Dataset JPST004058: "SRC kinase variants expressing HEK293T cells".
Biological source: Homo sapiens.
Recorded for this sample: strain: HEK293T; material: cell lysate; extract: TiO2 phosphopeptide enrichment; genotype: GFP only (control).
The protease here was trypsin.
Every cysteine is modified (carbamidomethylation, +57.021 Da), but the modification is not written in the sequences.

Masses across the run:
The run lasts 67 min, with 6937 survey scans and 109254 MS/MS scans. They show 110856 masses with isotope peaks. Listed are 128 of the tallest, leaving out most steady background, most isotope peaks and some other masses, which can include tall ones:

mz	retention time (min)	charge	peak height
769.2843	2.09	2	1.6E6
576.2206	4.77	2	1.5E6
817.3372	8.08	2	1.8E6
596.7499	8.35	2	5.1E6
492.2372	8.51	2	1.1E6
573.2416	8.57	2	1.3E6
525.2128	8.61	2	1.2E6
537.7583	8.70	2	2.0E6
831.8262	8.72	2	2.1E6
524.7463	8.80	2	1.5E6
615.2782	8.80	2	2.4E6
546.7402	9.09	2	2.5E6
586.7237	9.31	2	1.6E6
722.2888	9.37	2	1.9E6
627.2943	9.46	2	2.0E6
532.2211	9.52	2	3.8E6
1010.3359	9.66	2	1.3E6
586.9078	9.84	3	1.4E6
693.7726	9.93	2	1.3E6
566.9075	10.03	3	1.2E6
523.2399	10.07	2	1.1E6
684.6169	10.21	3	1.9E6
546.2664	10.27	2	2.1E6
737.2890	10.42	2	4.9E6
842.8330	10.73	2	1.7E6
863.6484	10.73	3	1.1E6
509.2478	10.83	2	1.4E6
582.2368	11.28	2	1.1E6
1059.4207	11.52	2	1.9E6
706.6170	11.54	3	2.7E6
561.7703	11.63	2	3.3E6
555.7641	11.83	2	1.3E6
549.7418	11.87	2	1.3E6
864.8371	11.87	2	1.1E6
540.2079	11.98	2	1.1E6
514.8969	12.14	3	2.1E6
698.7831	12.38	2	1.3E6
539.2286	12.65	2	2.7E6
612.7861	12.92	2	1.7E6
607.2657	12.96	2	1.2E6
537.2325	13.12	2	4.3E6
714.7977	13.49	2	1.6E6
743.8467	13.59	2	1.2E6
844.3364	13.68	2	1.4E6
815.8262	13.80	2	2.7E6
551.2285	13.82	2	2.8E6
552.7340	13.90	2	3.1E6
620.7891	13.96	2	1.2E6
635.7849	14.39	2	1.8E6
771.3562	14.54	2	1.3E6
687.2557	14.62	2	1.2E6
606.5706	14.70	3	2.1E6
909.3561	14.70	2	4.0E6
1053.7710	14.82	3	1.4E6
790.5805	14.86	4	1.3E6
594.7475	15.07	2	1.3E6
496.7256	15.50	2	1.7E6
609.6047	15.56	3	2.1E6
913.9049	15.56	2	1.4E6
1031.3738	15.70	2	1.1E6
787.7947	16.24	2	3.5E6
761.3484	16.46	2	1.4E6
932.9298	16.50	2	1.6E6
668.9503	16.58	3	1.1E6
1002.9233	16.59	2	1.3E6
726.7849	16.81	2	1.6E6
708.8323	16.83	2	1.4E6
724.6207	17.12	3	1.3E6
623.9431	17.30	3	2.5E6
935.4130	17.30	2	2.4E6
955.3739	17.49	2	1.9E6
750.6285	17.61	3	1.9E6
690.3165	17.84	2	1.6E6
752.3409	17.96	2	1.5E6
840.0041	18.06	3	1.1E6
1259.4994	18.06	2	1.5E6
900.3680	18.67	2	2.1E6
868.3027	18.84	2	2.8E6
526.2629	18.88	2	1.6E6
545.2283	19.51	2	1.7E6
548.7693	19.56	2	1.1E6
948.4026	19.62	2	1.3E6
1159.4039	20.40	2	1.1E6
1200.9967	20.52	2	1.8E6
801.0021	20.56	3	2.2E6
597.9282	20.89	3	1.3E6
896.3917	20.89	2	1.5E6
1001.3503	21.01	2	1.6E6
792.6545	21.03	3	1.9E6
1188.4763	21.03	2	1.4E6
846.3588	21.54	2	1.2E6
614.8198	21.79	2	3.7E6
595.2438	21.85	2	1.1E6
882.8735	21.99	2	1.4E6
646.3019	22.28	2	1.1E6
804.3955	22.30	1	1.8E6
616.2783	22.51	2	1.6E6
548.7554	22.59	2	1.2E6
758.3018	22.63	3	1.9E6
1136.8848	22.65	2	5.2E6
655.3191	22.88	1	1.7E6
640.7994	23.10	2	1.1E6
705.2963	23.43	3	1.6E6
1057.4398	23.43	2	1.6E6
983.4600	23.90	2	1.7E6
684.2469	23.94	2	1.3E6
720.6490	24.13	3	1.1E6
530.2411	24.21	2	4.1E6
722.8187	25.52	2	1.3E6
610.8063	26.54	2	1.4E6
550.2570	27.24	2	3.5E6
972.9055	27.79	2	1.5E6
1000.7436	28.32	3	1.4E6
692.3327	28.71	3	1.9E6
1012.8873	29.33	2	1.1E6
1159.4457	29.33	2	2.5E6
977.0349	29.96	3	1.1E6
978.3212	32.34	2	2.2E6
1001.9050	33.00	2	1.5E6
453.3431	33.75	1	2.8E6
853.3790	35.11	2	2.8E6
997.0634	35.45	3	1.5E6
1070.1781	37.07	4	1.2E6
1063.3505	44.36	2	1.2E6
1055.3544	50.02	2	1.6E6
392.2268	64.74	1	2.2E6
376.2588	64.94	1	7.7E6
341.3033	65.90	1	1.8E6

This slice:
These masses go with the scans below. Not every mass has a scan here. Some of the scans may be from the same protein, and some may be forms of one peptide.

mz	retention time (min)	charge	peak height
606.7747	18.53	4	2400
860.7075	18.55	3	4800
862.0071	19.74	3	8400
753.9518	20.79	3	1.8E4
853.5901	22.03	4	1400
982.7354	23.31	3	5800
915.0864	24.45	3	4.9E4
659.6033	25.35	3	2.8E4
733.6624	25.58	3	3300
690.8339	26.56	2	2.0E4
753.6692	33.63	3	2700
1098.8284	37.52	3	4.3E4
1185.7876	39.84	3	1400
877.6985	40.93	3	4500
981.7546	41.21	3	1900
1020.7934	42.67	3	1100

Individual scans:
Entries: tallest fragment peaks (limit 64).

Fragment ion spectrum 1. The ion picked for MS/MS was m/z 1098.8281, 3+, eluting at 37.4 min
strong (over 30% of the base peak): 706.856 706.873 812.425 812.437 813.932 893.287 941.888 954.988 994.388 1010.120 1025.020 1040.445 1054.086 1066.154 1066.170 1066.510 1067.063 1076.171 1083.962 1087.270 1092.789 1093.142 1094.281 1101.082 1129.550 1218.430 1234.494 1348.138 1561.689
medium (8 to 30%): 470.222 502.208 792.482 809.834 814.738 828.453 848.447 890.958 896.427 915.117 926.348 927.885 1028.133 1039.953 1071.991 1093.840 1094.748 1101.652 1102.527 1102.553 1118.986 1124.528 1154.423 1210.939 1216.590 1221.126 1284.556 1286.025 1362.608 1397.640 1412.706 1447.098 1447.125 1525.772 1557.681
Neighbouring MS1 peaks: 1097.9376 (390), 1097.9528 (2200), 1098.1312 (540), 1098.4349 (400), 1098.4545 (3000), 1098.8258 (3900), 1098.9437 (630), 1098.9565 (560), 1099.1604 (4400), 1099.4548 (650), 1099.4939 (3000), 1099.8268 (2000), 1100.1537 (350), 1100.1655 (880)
Annotated peaks:
mz,ion
828.453,y7+
1129.550,y10+
1216.590,y11+
1412.706,y13+
706.856,y13++
1525.772,y14+
890.958,y17++
502.208,b5+
941.888,b18++
1039.953,b20++
1118.986,b22++
1284.556,b25++
1447.125,b28++
1348.138,y26-H3PO4++
1066.170,precursor-H3PO4+++
1093.142,precursor-NH3+++
470.222,PVSAD internal
1066.510,precursor-H3PO4+++ iso1
Rank 1: VDGETAS(+79.97)DSESRAESAPLPVSADDTPEVLNR 35%; or VDGETASDS(+79.97)ESRAESAPLPVSADDTPEVLNR 20%; or VDGETASDSES(+79.97)RAESAPLPVSADDTPEVLNR 15%; or VDGETASDSESRAES(+79.97)APLPVSADDTPEVLNR 15%
Protein: Phosphatidate cytidylyltransferase 2 (CDS2, O95674)

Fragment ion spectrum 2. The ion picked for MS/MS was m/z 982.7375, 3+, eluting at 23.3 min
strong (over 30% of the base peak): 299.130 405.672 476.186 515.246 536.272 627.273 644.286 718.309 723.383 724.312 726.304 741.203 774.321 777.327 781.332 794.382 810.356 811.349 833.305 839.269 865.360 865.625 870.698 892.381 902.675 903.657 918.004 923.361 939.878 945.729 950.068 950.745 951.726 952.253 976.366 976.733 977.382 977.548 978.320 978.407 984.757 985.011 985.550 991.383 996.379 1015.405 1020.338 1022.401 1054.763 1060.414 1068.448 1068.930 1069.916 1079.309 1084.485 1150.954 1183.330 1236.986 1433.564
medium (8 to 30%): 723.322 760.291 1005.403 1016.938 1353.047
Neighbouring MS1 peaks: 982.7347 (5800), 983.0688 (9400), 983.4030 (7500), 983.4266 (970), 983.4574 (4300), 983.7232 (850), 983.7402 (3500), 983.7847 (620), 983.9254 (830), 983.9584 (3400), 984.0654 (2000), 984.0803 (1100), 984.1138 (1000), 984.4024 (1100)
Annotated peaks:
mz,ion
723.322,y6+
810.356,y7+
405.672,y7++
1068.448,y9+
476.186,b4+
1433.564,b13+
781.332,b14++
939.878,b17++
1068.930,b19++
644.286,y12-H3PO4++
1005.403,y18-H2O++
865.360,b16-H2O++
1060.414,b19-NH3++
950.068,precursor-H3PO4+++
976.733,precursor-H2O+++
515.246,KEEQ internal
Rank 1: ENTMAENEAGKEEQEGMEESPQS(+79.97)VGR 50%; or ENTMAENEAGKEEQEGMEES(+79.97)PQSVGR 10%
Protein: RNA-binding protein 20 (RBM20, Q5T481), if the peptide is right

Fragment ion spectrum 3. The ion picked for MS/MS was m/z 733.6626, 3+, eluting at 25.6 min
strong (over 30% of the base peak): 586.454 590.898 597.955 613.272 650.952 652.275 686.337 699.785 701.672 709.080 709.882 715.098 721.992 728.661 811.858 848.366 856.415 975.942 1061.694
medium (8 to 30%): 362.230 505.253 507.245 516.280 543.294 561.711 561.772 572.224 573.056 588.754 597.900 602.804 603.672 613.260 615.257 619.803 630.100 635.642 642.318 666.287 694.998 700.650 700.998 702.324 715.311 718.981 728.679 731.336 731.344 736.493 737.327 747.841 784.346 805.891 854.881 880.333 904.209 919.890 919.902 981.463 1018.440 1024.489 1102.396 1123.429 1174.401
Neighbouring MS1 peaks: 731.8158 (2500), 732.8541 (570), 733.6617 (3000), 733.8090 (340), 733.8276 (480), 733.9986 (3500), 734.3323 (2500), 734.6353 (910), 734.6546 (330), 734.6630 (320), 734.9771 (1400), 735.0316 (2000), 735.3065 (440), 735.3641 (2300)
Annotated peaks:
mz,ion
505.253,y4+
731.336,y6+
561.711,y9++
854.881,y14++
613.272,y15+++
975.942,y16++
880.333,y7-H2O+
805.891,y14-H3PO4++
642.318,b11-H2O++
1018.440,b17-NH3++
700.998,precursor-H3PO4+++
Rank 1: TFLESKEELSHS(+79.97)PEPCTK 60%; or TFLESKEELS(+79.97)HSPEPCTK 20%; or TFLES(+79.97)KEELSHSPEPCTK 10%
Protein: Lysine-specific demethylase 5C (KDM5C, P41229)

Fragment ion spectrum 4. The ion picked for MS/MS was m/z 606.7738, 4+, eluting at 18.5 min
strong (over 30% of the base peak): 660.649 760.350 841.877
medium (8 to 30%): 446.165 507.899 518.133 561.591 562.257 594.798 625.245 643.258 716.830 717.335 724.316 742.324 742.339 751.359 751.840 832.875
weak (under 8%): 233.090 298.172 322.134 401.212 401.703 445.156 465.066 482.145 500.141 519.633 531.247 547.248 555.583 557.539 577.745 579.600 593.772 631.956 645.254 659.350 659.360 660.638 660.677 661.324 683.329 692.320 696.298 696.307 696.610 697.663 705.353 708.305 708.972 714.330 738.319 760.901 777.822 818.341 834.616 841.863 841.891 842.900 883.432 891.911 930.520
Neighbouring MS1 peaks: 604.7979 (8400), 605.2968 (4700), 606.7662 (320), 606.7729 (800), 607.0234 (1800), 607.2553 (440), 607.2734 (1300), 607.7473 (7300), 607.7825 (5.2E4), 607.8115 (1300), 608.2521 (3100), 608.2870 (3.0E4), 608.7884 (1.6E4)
Annotated peaks:
mz,ion
705.353,y6+
594.798,y10++
716.830,y12++
760.350,y13++
841.877,y14++
561.591,y14+++
660.649,y17+++
445.156,b4+
643.258,b6+
742.324,b7+
751.840,y13-NH3++
832.875,y14-H2O++
625.245,b6-H2O+
724.316,b7-H2O+
714.330,a7+
717.335,y12++ iso1
Rank 1: EGEEPTVYSDEEEPKDESARK 90%
Protein: Membrane-associated progesterone receptor component 1 (PGRMC1, O00264)

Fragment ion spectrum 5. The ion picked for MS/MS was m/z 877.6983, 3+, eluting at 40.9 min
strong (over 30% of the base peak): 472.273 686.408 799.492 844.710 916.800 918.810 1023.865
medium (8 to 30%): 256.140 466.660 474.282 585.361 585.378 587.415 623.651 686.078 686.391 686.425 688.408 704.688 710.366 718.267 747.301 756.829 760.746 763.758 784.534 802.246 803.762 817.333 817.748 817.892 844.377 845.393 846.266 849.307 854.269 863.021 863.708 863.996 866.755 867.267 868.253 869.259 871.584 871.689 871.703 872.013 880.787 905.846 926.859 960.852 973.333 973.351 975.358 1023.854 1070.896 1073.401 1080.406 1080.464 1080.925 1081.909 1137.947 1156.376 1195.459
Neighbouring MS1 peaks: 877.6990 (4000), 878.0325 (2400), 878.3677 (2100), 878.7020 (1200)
Annotated peaks:
mz,ion
472.273,y4+
585.361,y5+
686.408,y6+
973.333,b15++
1023.865,b16++
1080.406,b17++
871.689,precursor-H2O+++
872.013,precursor-NH3+++
Rank 1: EKKCS(+79.97)YT(+79.97)EDAQCIDGTIEVPK 25%; or EKKCS(+79.97)Y(+79.97)TEDAQCIDGTIEVPK 20%; or EKKCSY(+79.97)T(+79.97)EDAQCIDGTIEVPK 10%
Protein: Beta-2-glycoprotein 1 (APOH, P02749), if the peptide is right

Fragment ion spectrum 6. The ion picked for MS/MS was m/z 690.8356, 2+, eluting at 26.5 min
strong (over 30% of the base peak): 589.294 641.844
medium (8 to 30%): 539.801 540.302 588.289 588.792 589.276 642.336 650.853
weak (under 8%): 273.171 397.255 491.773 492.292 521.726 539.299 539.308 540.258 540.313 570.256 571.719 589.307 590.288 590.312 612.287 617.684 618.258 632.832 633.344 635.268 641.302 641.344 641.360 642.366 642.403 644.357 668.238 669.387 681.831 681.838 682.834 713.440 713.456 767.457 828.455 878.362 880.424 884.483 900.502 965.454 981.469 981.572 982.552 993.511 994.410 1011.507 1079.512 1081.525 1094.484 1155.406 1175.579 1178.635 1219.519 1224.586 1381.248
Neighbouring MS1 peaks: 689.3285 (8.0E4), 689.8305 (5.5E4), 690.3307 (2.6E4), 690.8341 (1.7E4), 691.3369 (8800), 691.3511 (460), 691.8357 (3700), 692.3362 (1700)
Annotated peaks:
mz,ion
713.440,y6+
828.455,y7+
1224.586,y11+
668.238,b6+
570.256,b6-H3PO4+
1011.507,b10-H3PO4+
641.844,precursor-H3PO4++
681.831,precursor-H2O++
Rank 1: RS(+79.97)ASADNLTLPR 45%; or RSAS(+79.97)ADNLTLPR 45%
Protein: Cyclin-Y (CCNY, Q8ND76)

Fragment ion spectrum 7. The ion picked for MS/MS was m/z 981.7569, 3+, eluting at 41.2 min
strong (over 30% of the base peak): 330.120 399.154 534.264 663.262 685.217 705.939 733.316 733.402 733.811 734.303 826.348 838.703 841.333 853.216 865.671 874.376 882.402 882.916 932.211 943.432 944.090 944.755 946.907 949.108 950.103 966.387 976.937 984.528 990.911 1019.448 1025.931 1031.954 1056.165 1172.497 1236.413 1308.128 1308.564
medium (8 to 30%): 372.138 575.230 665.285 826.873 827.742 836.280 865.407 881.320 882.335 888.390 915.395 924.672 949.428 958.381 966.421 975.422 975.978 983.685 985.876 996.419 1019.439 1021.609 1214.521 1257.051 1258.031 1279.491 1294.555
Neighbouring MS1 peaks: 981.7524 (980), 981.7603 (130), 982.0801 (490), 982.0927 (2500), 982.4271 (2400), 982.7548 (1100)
Annotated peaks:
mz,ion
665.285,y5+
882.402,y15++
946.907,y16++
975.422,y17++
1031.954,y18++
1257.051,y22++
685.217,b6+
881.320,b8+
1019.439,y9-H2O+
534.264,y10-H3PO4++
966.421,y17-H2O++
949.108,precursor-H3PO4+++
Rank 1: AEETSS(+79.97)PVIGELWSPDQTAEAS(+79.97)HVSR 15%; or AEETSSPVIGELWSPDQT(+79.97)AEAS(+79.97)HVSR 10%; or AEETSSPVIGELWS(+79.97)PDQTAEAS(+79.97)HVSR 10%; or AEETSS(+79.97)PVIGELWSPDQTAEASHVS(+79.97)R 5%
Protein: Ankyrin repeat and LEM domain-containing protein 2 (ANKLE2, Q86XL3), if the peptide is right

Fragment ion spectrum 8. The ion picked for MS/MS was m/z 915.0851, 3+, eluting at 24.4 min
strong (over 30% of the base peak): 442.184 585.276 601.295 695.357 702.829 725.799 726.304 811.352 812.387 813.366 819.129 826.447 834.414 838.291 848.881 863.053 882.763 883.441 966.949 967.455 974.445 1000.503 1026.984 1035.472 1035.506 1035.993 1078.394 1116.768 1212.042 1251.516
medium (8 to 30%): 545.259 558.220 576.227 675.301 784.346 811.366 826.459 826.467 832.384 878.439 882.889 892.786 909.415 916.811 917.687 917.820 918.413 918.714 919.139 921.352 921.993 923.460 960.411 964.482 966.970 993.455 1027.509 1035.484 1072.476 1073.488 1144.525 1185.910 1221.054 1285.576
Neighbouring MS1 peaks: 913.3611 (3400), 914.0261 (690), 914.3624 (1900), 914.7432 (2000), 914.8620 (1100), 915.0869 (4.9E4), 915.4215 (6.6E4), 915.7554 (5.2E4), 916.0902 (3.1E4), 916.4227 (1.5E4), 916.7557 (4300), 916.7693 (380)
Annotated peaks:
mz,ion
601.295,y5+
826.447,y7+
993.455,y8+
882.889,y15++
918.413,y16++
966.949,y17++
1035.472,y18++
863.053,y23+++
811.352,b8+
702.829,b14++
832.384,b16++
725.799,y12-NH3++
1026.984,y18-NH3++
1221.054,y22-NH3++
1285.576,y23-NH3++
442.184,b5-H2O+
1212.042,b23-NH3++
909.415,precursor-NH3+++
726.304,y12-NH3++ iso1
967.455,y17++ iso1
Rank 1: GVESSDVHPAPTVQQMSS(+79.97)PKPAEER 65%; or GVESSDVHPAPTVQQMS(+79.97)SPKPAEER 15%; or GVESSDVHPAPT(+79.97)VQQMSSPKPAEER 10%
Protein: RNA-binding protein 20 (RBM20, Q5T481)

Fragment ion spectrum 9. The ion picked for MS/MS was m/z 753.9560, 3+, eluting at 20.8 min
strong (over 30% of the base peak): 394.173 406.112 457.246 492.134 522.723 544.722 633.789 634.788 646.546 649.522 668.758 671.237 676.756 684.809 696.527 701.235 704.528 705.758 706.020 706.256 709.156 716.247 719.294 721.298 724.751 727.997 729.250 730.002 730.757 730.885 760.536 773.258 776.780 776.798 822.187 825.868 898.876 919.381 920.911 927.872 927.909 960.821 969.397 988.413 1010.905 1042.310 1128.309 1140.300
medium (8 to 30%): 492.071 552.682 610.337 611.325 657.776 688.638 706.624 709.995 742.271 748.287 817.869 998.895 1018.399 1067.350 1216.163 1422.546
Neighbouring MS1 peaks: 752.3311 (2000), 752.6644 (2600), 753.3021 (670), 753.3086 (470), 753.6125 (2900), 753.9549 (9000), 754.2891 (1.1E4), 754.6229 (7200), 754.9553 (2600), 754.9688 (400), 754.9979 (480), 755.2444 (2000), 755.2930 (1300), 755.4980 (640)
Annotated peaks:
mz,ion
610.337,y6+
544.722,y10++
1422.546,y13+
927.872,y17++
1018.399,y18++
406.112,b3+
742.271,b13++
919.381,y17-NH3++
969.397,y18-H3PO4++
1067.350,b9-H2O+
776.780,b14-H3PO4++
721.298,precursor-H3PO4+++
748.287,precursor-NH3+++
Rank 1: SHT(+79.97)PSFTSCSSSHS(+79.97)PPGPSR 40%; or S(+79.97)HTPSFTSCSSSHS(+79.97)PPGPSR 10%; or SHTPSFTSCSSS(+79.97)HS(+79.97)PPGPSR 5%; or SHTPS(+79.97)FTSCSSSHS(+79.97)PPGPSR 5%
Protein: RNA-binding protein 20 (RBM20, Q5T481), if the peptide is right

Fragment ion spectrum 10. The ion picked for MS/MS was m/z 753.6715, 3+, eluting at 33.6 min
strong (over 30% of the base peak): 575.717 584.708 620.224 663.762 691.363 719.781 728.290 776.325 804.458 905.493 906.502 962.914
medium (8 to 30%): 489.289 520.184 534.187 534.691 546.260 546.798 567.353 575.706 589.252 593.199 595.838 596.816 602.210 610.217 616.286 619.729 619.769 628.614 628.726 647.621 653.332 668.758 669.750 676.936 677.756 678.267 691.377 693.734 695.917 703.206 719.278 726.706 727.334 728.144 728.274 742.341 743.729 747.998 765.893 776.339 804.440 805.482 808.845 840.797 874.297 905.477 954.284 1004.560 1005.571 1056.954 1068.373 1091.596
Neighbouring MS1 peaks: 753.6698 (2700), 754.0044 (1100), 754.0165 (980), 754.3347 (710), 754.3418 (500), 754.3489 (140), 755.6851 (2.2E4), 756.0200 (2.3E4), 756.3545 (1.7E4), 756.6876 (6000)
Annotated peaks:
mz,ion
691.363,y7+
804.440,y8+
905.493,y9+
1004.560,y10+
1091.596,y11+
596.816,y12++
954.284,b9+
534.187,b10++
584.708,b11++
677.756,b13++
728.290,b14++
1056.954,b21++
575.706,b11-H2O++
668.758,b13-H2O++
719.278,b14-H2O++
747.998,precursor-NH3+++
534.691,b10++ iso1
719.781,b14-H2O++ iso1
1005.571,y10+ iso1
Rank 1: S(+79.97)SSHDSGTDITSVTLGDTTAVK 35%; or SSSHDS(+79.97)GTDITSVTLGDTTAVK 20%; or SSS(+79.97)HDSGTDITSVTLGDTTAVK 15%; or SS(+79.97)SHDSGTDITSVTLGDTTAVK 15%
Protein: Histone-lysine N-methyltransferase 2A (KMT2A, Q03164)

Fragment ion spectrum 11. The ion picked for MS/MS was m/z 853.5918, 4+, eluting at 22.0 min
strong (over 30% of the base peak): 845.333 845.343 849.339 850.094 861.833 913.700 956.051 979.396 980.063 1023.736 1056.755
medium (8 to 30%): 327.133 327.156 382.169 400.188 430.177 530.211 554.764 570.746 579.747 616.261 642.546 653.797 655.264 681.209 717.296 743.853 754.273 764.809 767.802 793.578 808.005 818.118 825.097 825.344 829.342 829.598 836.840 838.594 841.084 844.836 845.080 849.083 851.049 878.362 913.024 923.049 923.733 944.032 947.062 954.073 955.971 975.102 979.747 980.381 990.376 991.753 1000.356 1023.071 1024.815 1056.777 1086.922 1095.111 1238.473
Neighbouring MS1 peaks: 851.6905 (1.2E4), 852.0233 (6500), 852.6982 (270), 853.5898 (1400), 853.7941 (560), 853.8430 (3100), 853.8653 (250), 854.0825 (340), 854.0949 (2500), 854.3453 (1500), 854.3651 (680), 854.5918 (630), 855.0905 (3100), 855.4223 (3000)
Annotated peaks:
mz,ion
554.764,y9++
808.005,y20+++
979.396,y25+++
1023.071,y26+++
1056.755,y27+++
990.376,b9+
717.296,b13++
653.797,y11-H3PO4++
1238.473,y21-NH3++
327.133,b3-H2O+
579.747,b11-NH3++
836.840,b15-H2O++
849.083,precursor-H2O++++
849.339,precursor-NH3++++
Rank 1: ENTMAENEAGKEEQEGMEES(+79.97)PQS(+79.97)VGRQEK 70%; or ENT(+79.97)MAENEAGKEEQEGMEESPQS(+79.97)VGRQEK 10%; or ENT(+79.97)MAENEAGKEEQEGMEES(+79.97)PQSVGRQEK 5%
Protein: RNA-binding protein 20 (RBM20, Q5T481)

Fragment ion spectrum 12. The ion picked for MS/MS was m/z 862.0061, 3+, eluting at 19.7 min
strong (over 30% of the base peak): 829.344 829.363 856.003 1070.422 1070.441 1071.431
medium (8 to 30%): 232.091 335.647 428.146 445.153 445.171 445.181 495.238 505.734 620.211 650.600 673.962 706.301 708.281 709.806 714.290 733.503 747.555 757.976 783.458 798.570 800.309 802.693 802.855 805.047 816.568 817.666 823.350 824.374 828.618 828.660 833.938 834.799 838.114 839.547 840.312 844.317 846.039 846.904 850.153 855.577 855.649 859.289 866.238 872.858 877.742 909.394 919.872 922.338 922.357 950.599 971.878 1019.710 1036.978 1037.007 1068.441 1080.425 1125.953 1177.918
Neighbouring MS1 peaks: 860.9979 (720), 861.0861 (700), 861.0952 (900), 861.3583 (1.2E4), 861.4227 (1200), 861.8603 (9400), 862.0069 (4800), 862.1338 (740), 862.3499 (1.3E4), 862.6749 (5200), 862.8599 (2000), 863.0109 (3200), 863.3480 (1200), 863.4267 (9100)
Annotated peaks:
mz,ion
335.647,y5++
505.734,y8++
840.312,y13++
1070.422,y17++
445.153,b4+
872.858,y14-H3PO4++
829.344,precursor-H3PO4+++
856.003,precursor-H2O+++
Rank 1: EGEEPTVYS(+79.97)DEEEPKDES(+79.97)ARK 45%; or EGEEPTVY(+79.97)SDEEEPKDES(+79.97)ARK 45%
Protein: Membrane-associated progesterone receptor component 1 (PGRMC1, O00264)

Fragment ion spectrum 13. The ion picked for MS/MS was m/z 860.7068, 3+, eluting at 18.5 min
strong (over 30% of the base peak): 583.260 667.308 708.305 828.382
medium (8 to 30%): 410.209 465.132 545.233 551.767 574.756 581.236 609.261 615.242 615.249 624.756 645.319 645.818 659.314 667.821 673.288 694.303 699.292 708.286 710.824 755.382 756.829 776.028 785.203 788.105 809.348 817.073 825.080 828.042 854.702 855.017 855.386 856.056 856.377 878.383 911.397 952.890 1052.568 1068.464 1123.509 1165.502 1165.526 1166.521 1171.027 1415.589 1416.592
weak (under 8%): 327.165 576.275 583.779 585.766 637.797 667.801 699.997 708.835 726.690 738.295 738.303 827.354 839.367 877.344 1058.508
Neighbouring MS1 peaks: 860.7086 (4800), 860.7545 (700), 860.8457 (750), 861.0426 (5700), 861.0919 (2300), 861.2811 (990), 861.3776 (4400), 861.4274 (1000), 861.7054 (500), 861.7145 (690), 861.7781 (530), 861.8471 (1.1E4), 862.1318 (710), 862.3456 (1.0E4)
Annotated peaks:
mz,ion
609.261,y5+
738.303,y6+
809.348,y7+
1068.464,y10+
1165.526,y11+
583.260,y11++
667.308,y13++
710.824,y14++
1058.508,y20++
465.132,b4+
1415.589,b13+
708.305,b13++
756.829,b14++
574.756,y11-NH3++
615.249,b11-H2O++
659.314,b13-H3PO4++
699.292,b13-H2O++
827.354,b16-NH3++
828.042,precursor-H3PO4+++
854.702,precursor-H2O+++
855.017,precursor-NH3+++
327.165,ASPA internal
1166.521,y11+ iso1
1416.592,b13+ iso1
Rank 1: AS(+79.97)PEPQRENASPAPGTTAEEAM(+15.99)SR 85%
Protein: Large proline-rich protein BAG6 (BAG6, P46379)

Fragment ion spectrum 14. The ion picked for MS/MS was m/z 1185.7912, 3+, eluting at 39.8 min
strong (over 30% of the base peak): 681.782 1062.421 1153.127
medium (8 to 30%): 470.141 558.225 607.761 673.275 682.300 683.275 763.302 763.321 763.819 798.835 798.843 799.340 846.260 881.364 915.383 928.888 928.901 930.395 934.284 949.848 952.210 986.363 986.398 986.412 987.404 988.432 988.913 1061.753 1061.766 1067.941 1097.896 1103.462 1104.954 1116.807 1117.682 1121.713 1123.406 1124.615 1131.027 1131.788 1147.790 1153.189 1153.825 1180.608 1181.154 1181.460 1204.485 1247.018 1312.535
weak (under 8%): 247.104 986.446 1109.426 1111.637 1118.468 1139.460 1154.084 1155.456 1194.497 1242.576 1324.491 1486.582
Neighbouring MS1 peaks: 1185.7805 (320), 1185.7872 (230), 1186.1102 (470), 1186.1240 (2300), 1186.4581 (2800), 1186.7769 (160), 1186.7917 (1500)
Annotated peaks:
mz,ion
681.782,y12++
763.321,y13++
798.835,y14++
928.888,y16++
986.412,y17++
1067.941,y18++
1103.462,y19++
1247.018,y22++
1061.766,y28+++
470.141,b3+
934.284,b7+
673.275,y12-NH3++
1194.497,y21-H2O++
558.225,b5-H3PO4+
1486.582,b13-H3PO4+
1153.127,precursor-H3PO4+++
763.819,y13++ iso1
799.340,y14++ iso1
Rank 1: (+42.01)-S(+79.97)YPADDYESEAAYDPYAYPSDYDMHTGDPK 65%; or (+42.01)-SYPADDY(+79.97)ESEAAYDPYAYPSDYDMHTGDPK 15%; or (+42.01)-SY(+79.97)PADDYESEAAYDPYAYPSDYDMHTGDPK 10%
Protein: Eukaryotic translation initiation factor 3 subunit L (EIF3L, Q9Y262)

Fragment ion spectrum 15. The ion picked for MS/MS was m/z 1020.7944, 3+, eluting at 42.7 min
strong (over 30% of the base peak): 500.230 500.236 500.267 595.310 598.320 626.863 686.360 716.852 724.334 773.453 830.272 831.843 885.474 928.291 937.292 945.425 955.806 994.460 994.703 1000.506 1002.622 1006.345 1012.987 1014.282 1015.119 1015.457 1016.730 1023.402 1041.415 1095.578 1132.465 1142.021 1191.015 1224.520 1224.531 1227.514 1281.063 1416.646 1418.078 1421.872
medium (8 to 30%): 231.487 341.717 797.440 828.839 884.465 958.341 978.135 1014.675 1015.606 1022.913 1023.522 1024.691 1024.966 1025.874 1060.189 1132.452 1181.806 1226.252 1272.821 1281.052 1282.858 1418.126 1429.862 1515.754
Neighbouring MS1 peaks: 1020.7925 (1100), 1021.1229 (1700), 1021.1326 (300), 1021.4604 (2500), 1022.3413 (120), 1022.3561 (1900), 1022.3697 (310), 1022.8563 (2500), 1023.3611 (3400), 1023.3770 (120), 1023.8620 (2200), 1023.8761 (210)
Annotated peaks:
mz,ion
1132.465,y21++
1224.531,y23++
1281.063,y24++
1416.646,y27++
500.236,b5+
797.440,b8+
884.465,b9+
1515.754,b16+
724.334,y13-H3PO4++
828.839,y15-NH3++
1022.913,y19-NH3++
595.310,b6-H2O+
1015.119,precursor-NH3+++
1015.457,precursor-NH3+++ iso1
Rank 1: EVGDVIALSDITSSGAADRSQEPS(+79.97)PVGS(+79.97)R 30%; or EVGDVIALSDITSSGAADRS(+79.97)QEPS(+79.97)PVGSR 10%
Protein: Protein Aster-A (GRAMD1A, Q96CP6), if the peptide is right

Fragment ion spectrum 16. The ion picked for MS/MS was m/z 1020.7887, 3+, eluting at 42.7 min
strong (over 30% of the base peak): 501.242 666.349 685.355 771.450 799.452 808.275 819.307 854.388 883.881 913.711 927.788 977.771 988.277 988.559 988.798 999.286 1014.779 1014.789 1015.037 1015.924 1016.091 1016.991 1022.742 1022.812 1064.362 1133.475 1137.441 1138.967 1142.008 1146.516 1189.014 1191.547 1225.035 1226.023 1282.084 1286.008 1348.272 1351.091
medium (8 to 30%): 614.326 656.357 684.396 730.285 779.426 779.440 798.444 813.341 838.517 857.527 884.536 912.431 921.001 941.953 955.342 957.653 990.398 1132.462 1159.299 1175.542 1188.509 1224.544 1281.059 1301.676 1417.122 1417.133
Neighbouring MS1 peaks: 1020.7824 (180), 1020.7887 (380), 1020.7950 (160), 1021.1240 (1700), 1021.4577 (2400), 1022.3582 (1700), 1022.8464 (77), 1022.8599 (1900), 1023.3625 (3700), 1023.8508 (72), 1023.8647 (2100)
Annotated peaks:
mz,ion
1132.462,y21++
1189.014,y22++
1224.544,y23++
1281.059,y24++
1282.084,b25++
1175.542,y23-H3PO4++
666.349,b7-H2O+
779.426,b8-H2O+
1225.035,b24-NH3++
1014.789,precursor-H2O+++
Rank 1: EVGDVIALSDITSSGAADRSQEPS(+79.97)PVGS(+79.97)R 30%; or EVGDVIALSDITSSGAADRS(+79.97)QEPS(+79.97)PVGSR 10%
Protein: Protein Aster-A (GRAMD1A, Q96CP6), if the peptide is right

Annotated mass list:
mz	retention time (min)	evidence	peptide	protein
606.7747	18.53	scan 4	EGEEPTVYSDEEEPKDESARK	PGRMC1
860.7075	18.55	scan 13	AS(+79.97)PEPQRENASPAPGTTAEEAM(+15.99)SR	BAG6
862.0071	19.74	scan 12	EGEEPTVYS(+79.97)DEEEPKDES(+79.97)ARK (site uncertain)	PGRMC1
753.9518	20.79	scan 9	SHT(+79.97)PSFTSCSSSHS(+79.97)PPGPSR (only a guess)	RBM20, if the peptide is right
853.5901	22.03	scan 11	ENTMAENEAGKEEQEGMEES(+79.97)PQS(+79.97)VGRQEK (site uncertain)	RBM20
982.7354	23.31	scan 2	ENTMAENEAGKEEQEGMEESPQS(+79.97)VGR (uncertain)	RBM20, if the peptide is right
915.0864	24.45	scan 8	GVESSDVHPAPTVQQMSS(+79.97)PKPAEER (site uncertain)	RBM20
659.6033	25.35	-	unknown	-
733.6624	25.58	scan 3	TFLESKEELSHS(+79.97)PEPCTK (site uncertain)	KDM5C
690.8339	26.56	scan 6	RS(+79.97)ASADNLTLPR (site uncertain)	CCNY
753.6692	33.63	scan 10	S(+79.97)SSHDSGTDITSVTLGDTTAVK (site uncertain)	KMT2A
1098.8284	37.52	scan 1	VDGETAS(+79.97)DSESRAESAPLPVSADDTPEVLNR (site uncertain)	CDS2
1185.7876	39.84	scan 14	(+42.01)-S(+79.97)YPADDYESEAAYDPYAYPSDYDMHTGDPK (site uncertain)	EIF3L
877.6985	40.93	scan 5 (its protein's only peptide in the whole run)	EKKCS(+79.97)YT(+79.97)EDAQCIDGTIEVPK (only a guess)	APOH, if the peptide is right (rests on one peptide)
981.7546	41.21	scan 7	AEETSS(+79.97)PVIGELWSPDQTAEAS(+79.97)HVSR (only a guess)	ANKLE2, if the peptide is right
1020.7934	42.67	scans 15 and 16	EVGDVIALSDITSSGAADRSQEPS(+79.97)PVGS(+79.97)R (only a guess)	GRAMD1A, if the peptide is right

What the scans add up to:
- Scans 8 and 11: 2 peptides of RNA-binding protein 20 (RBM20, Q5T481). These scans cover residues 843-871 and 1031-1055 of its 1227 residues. Scans 2 and 9 may belong here too.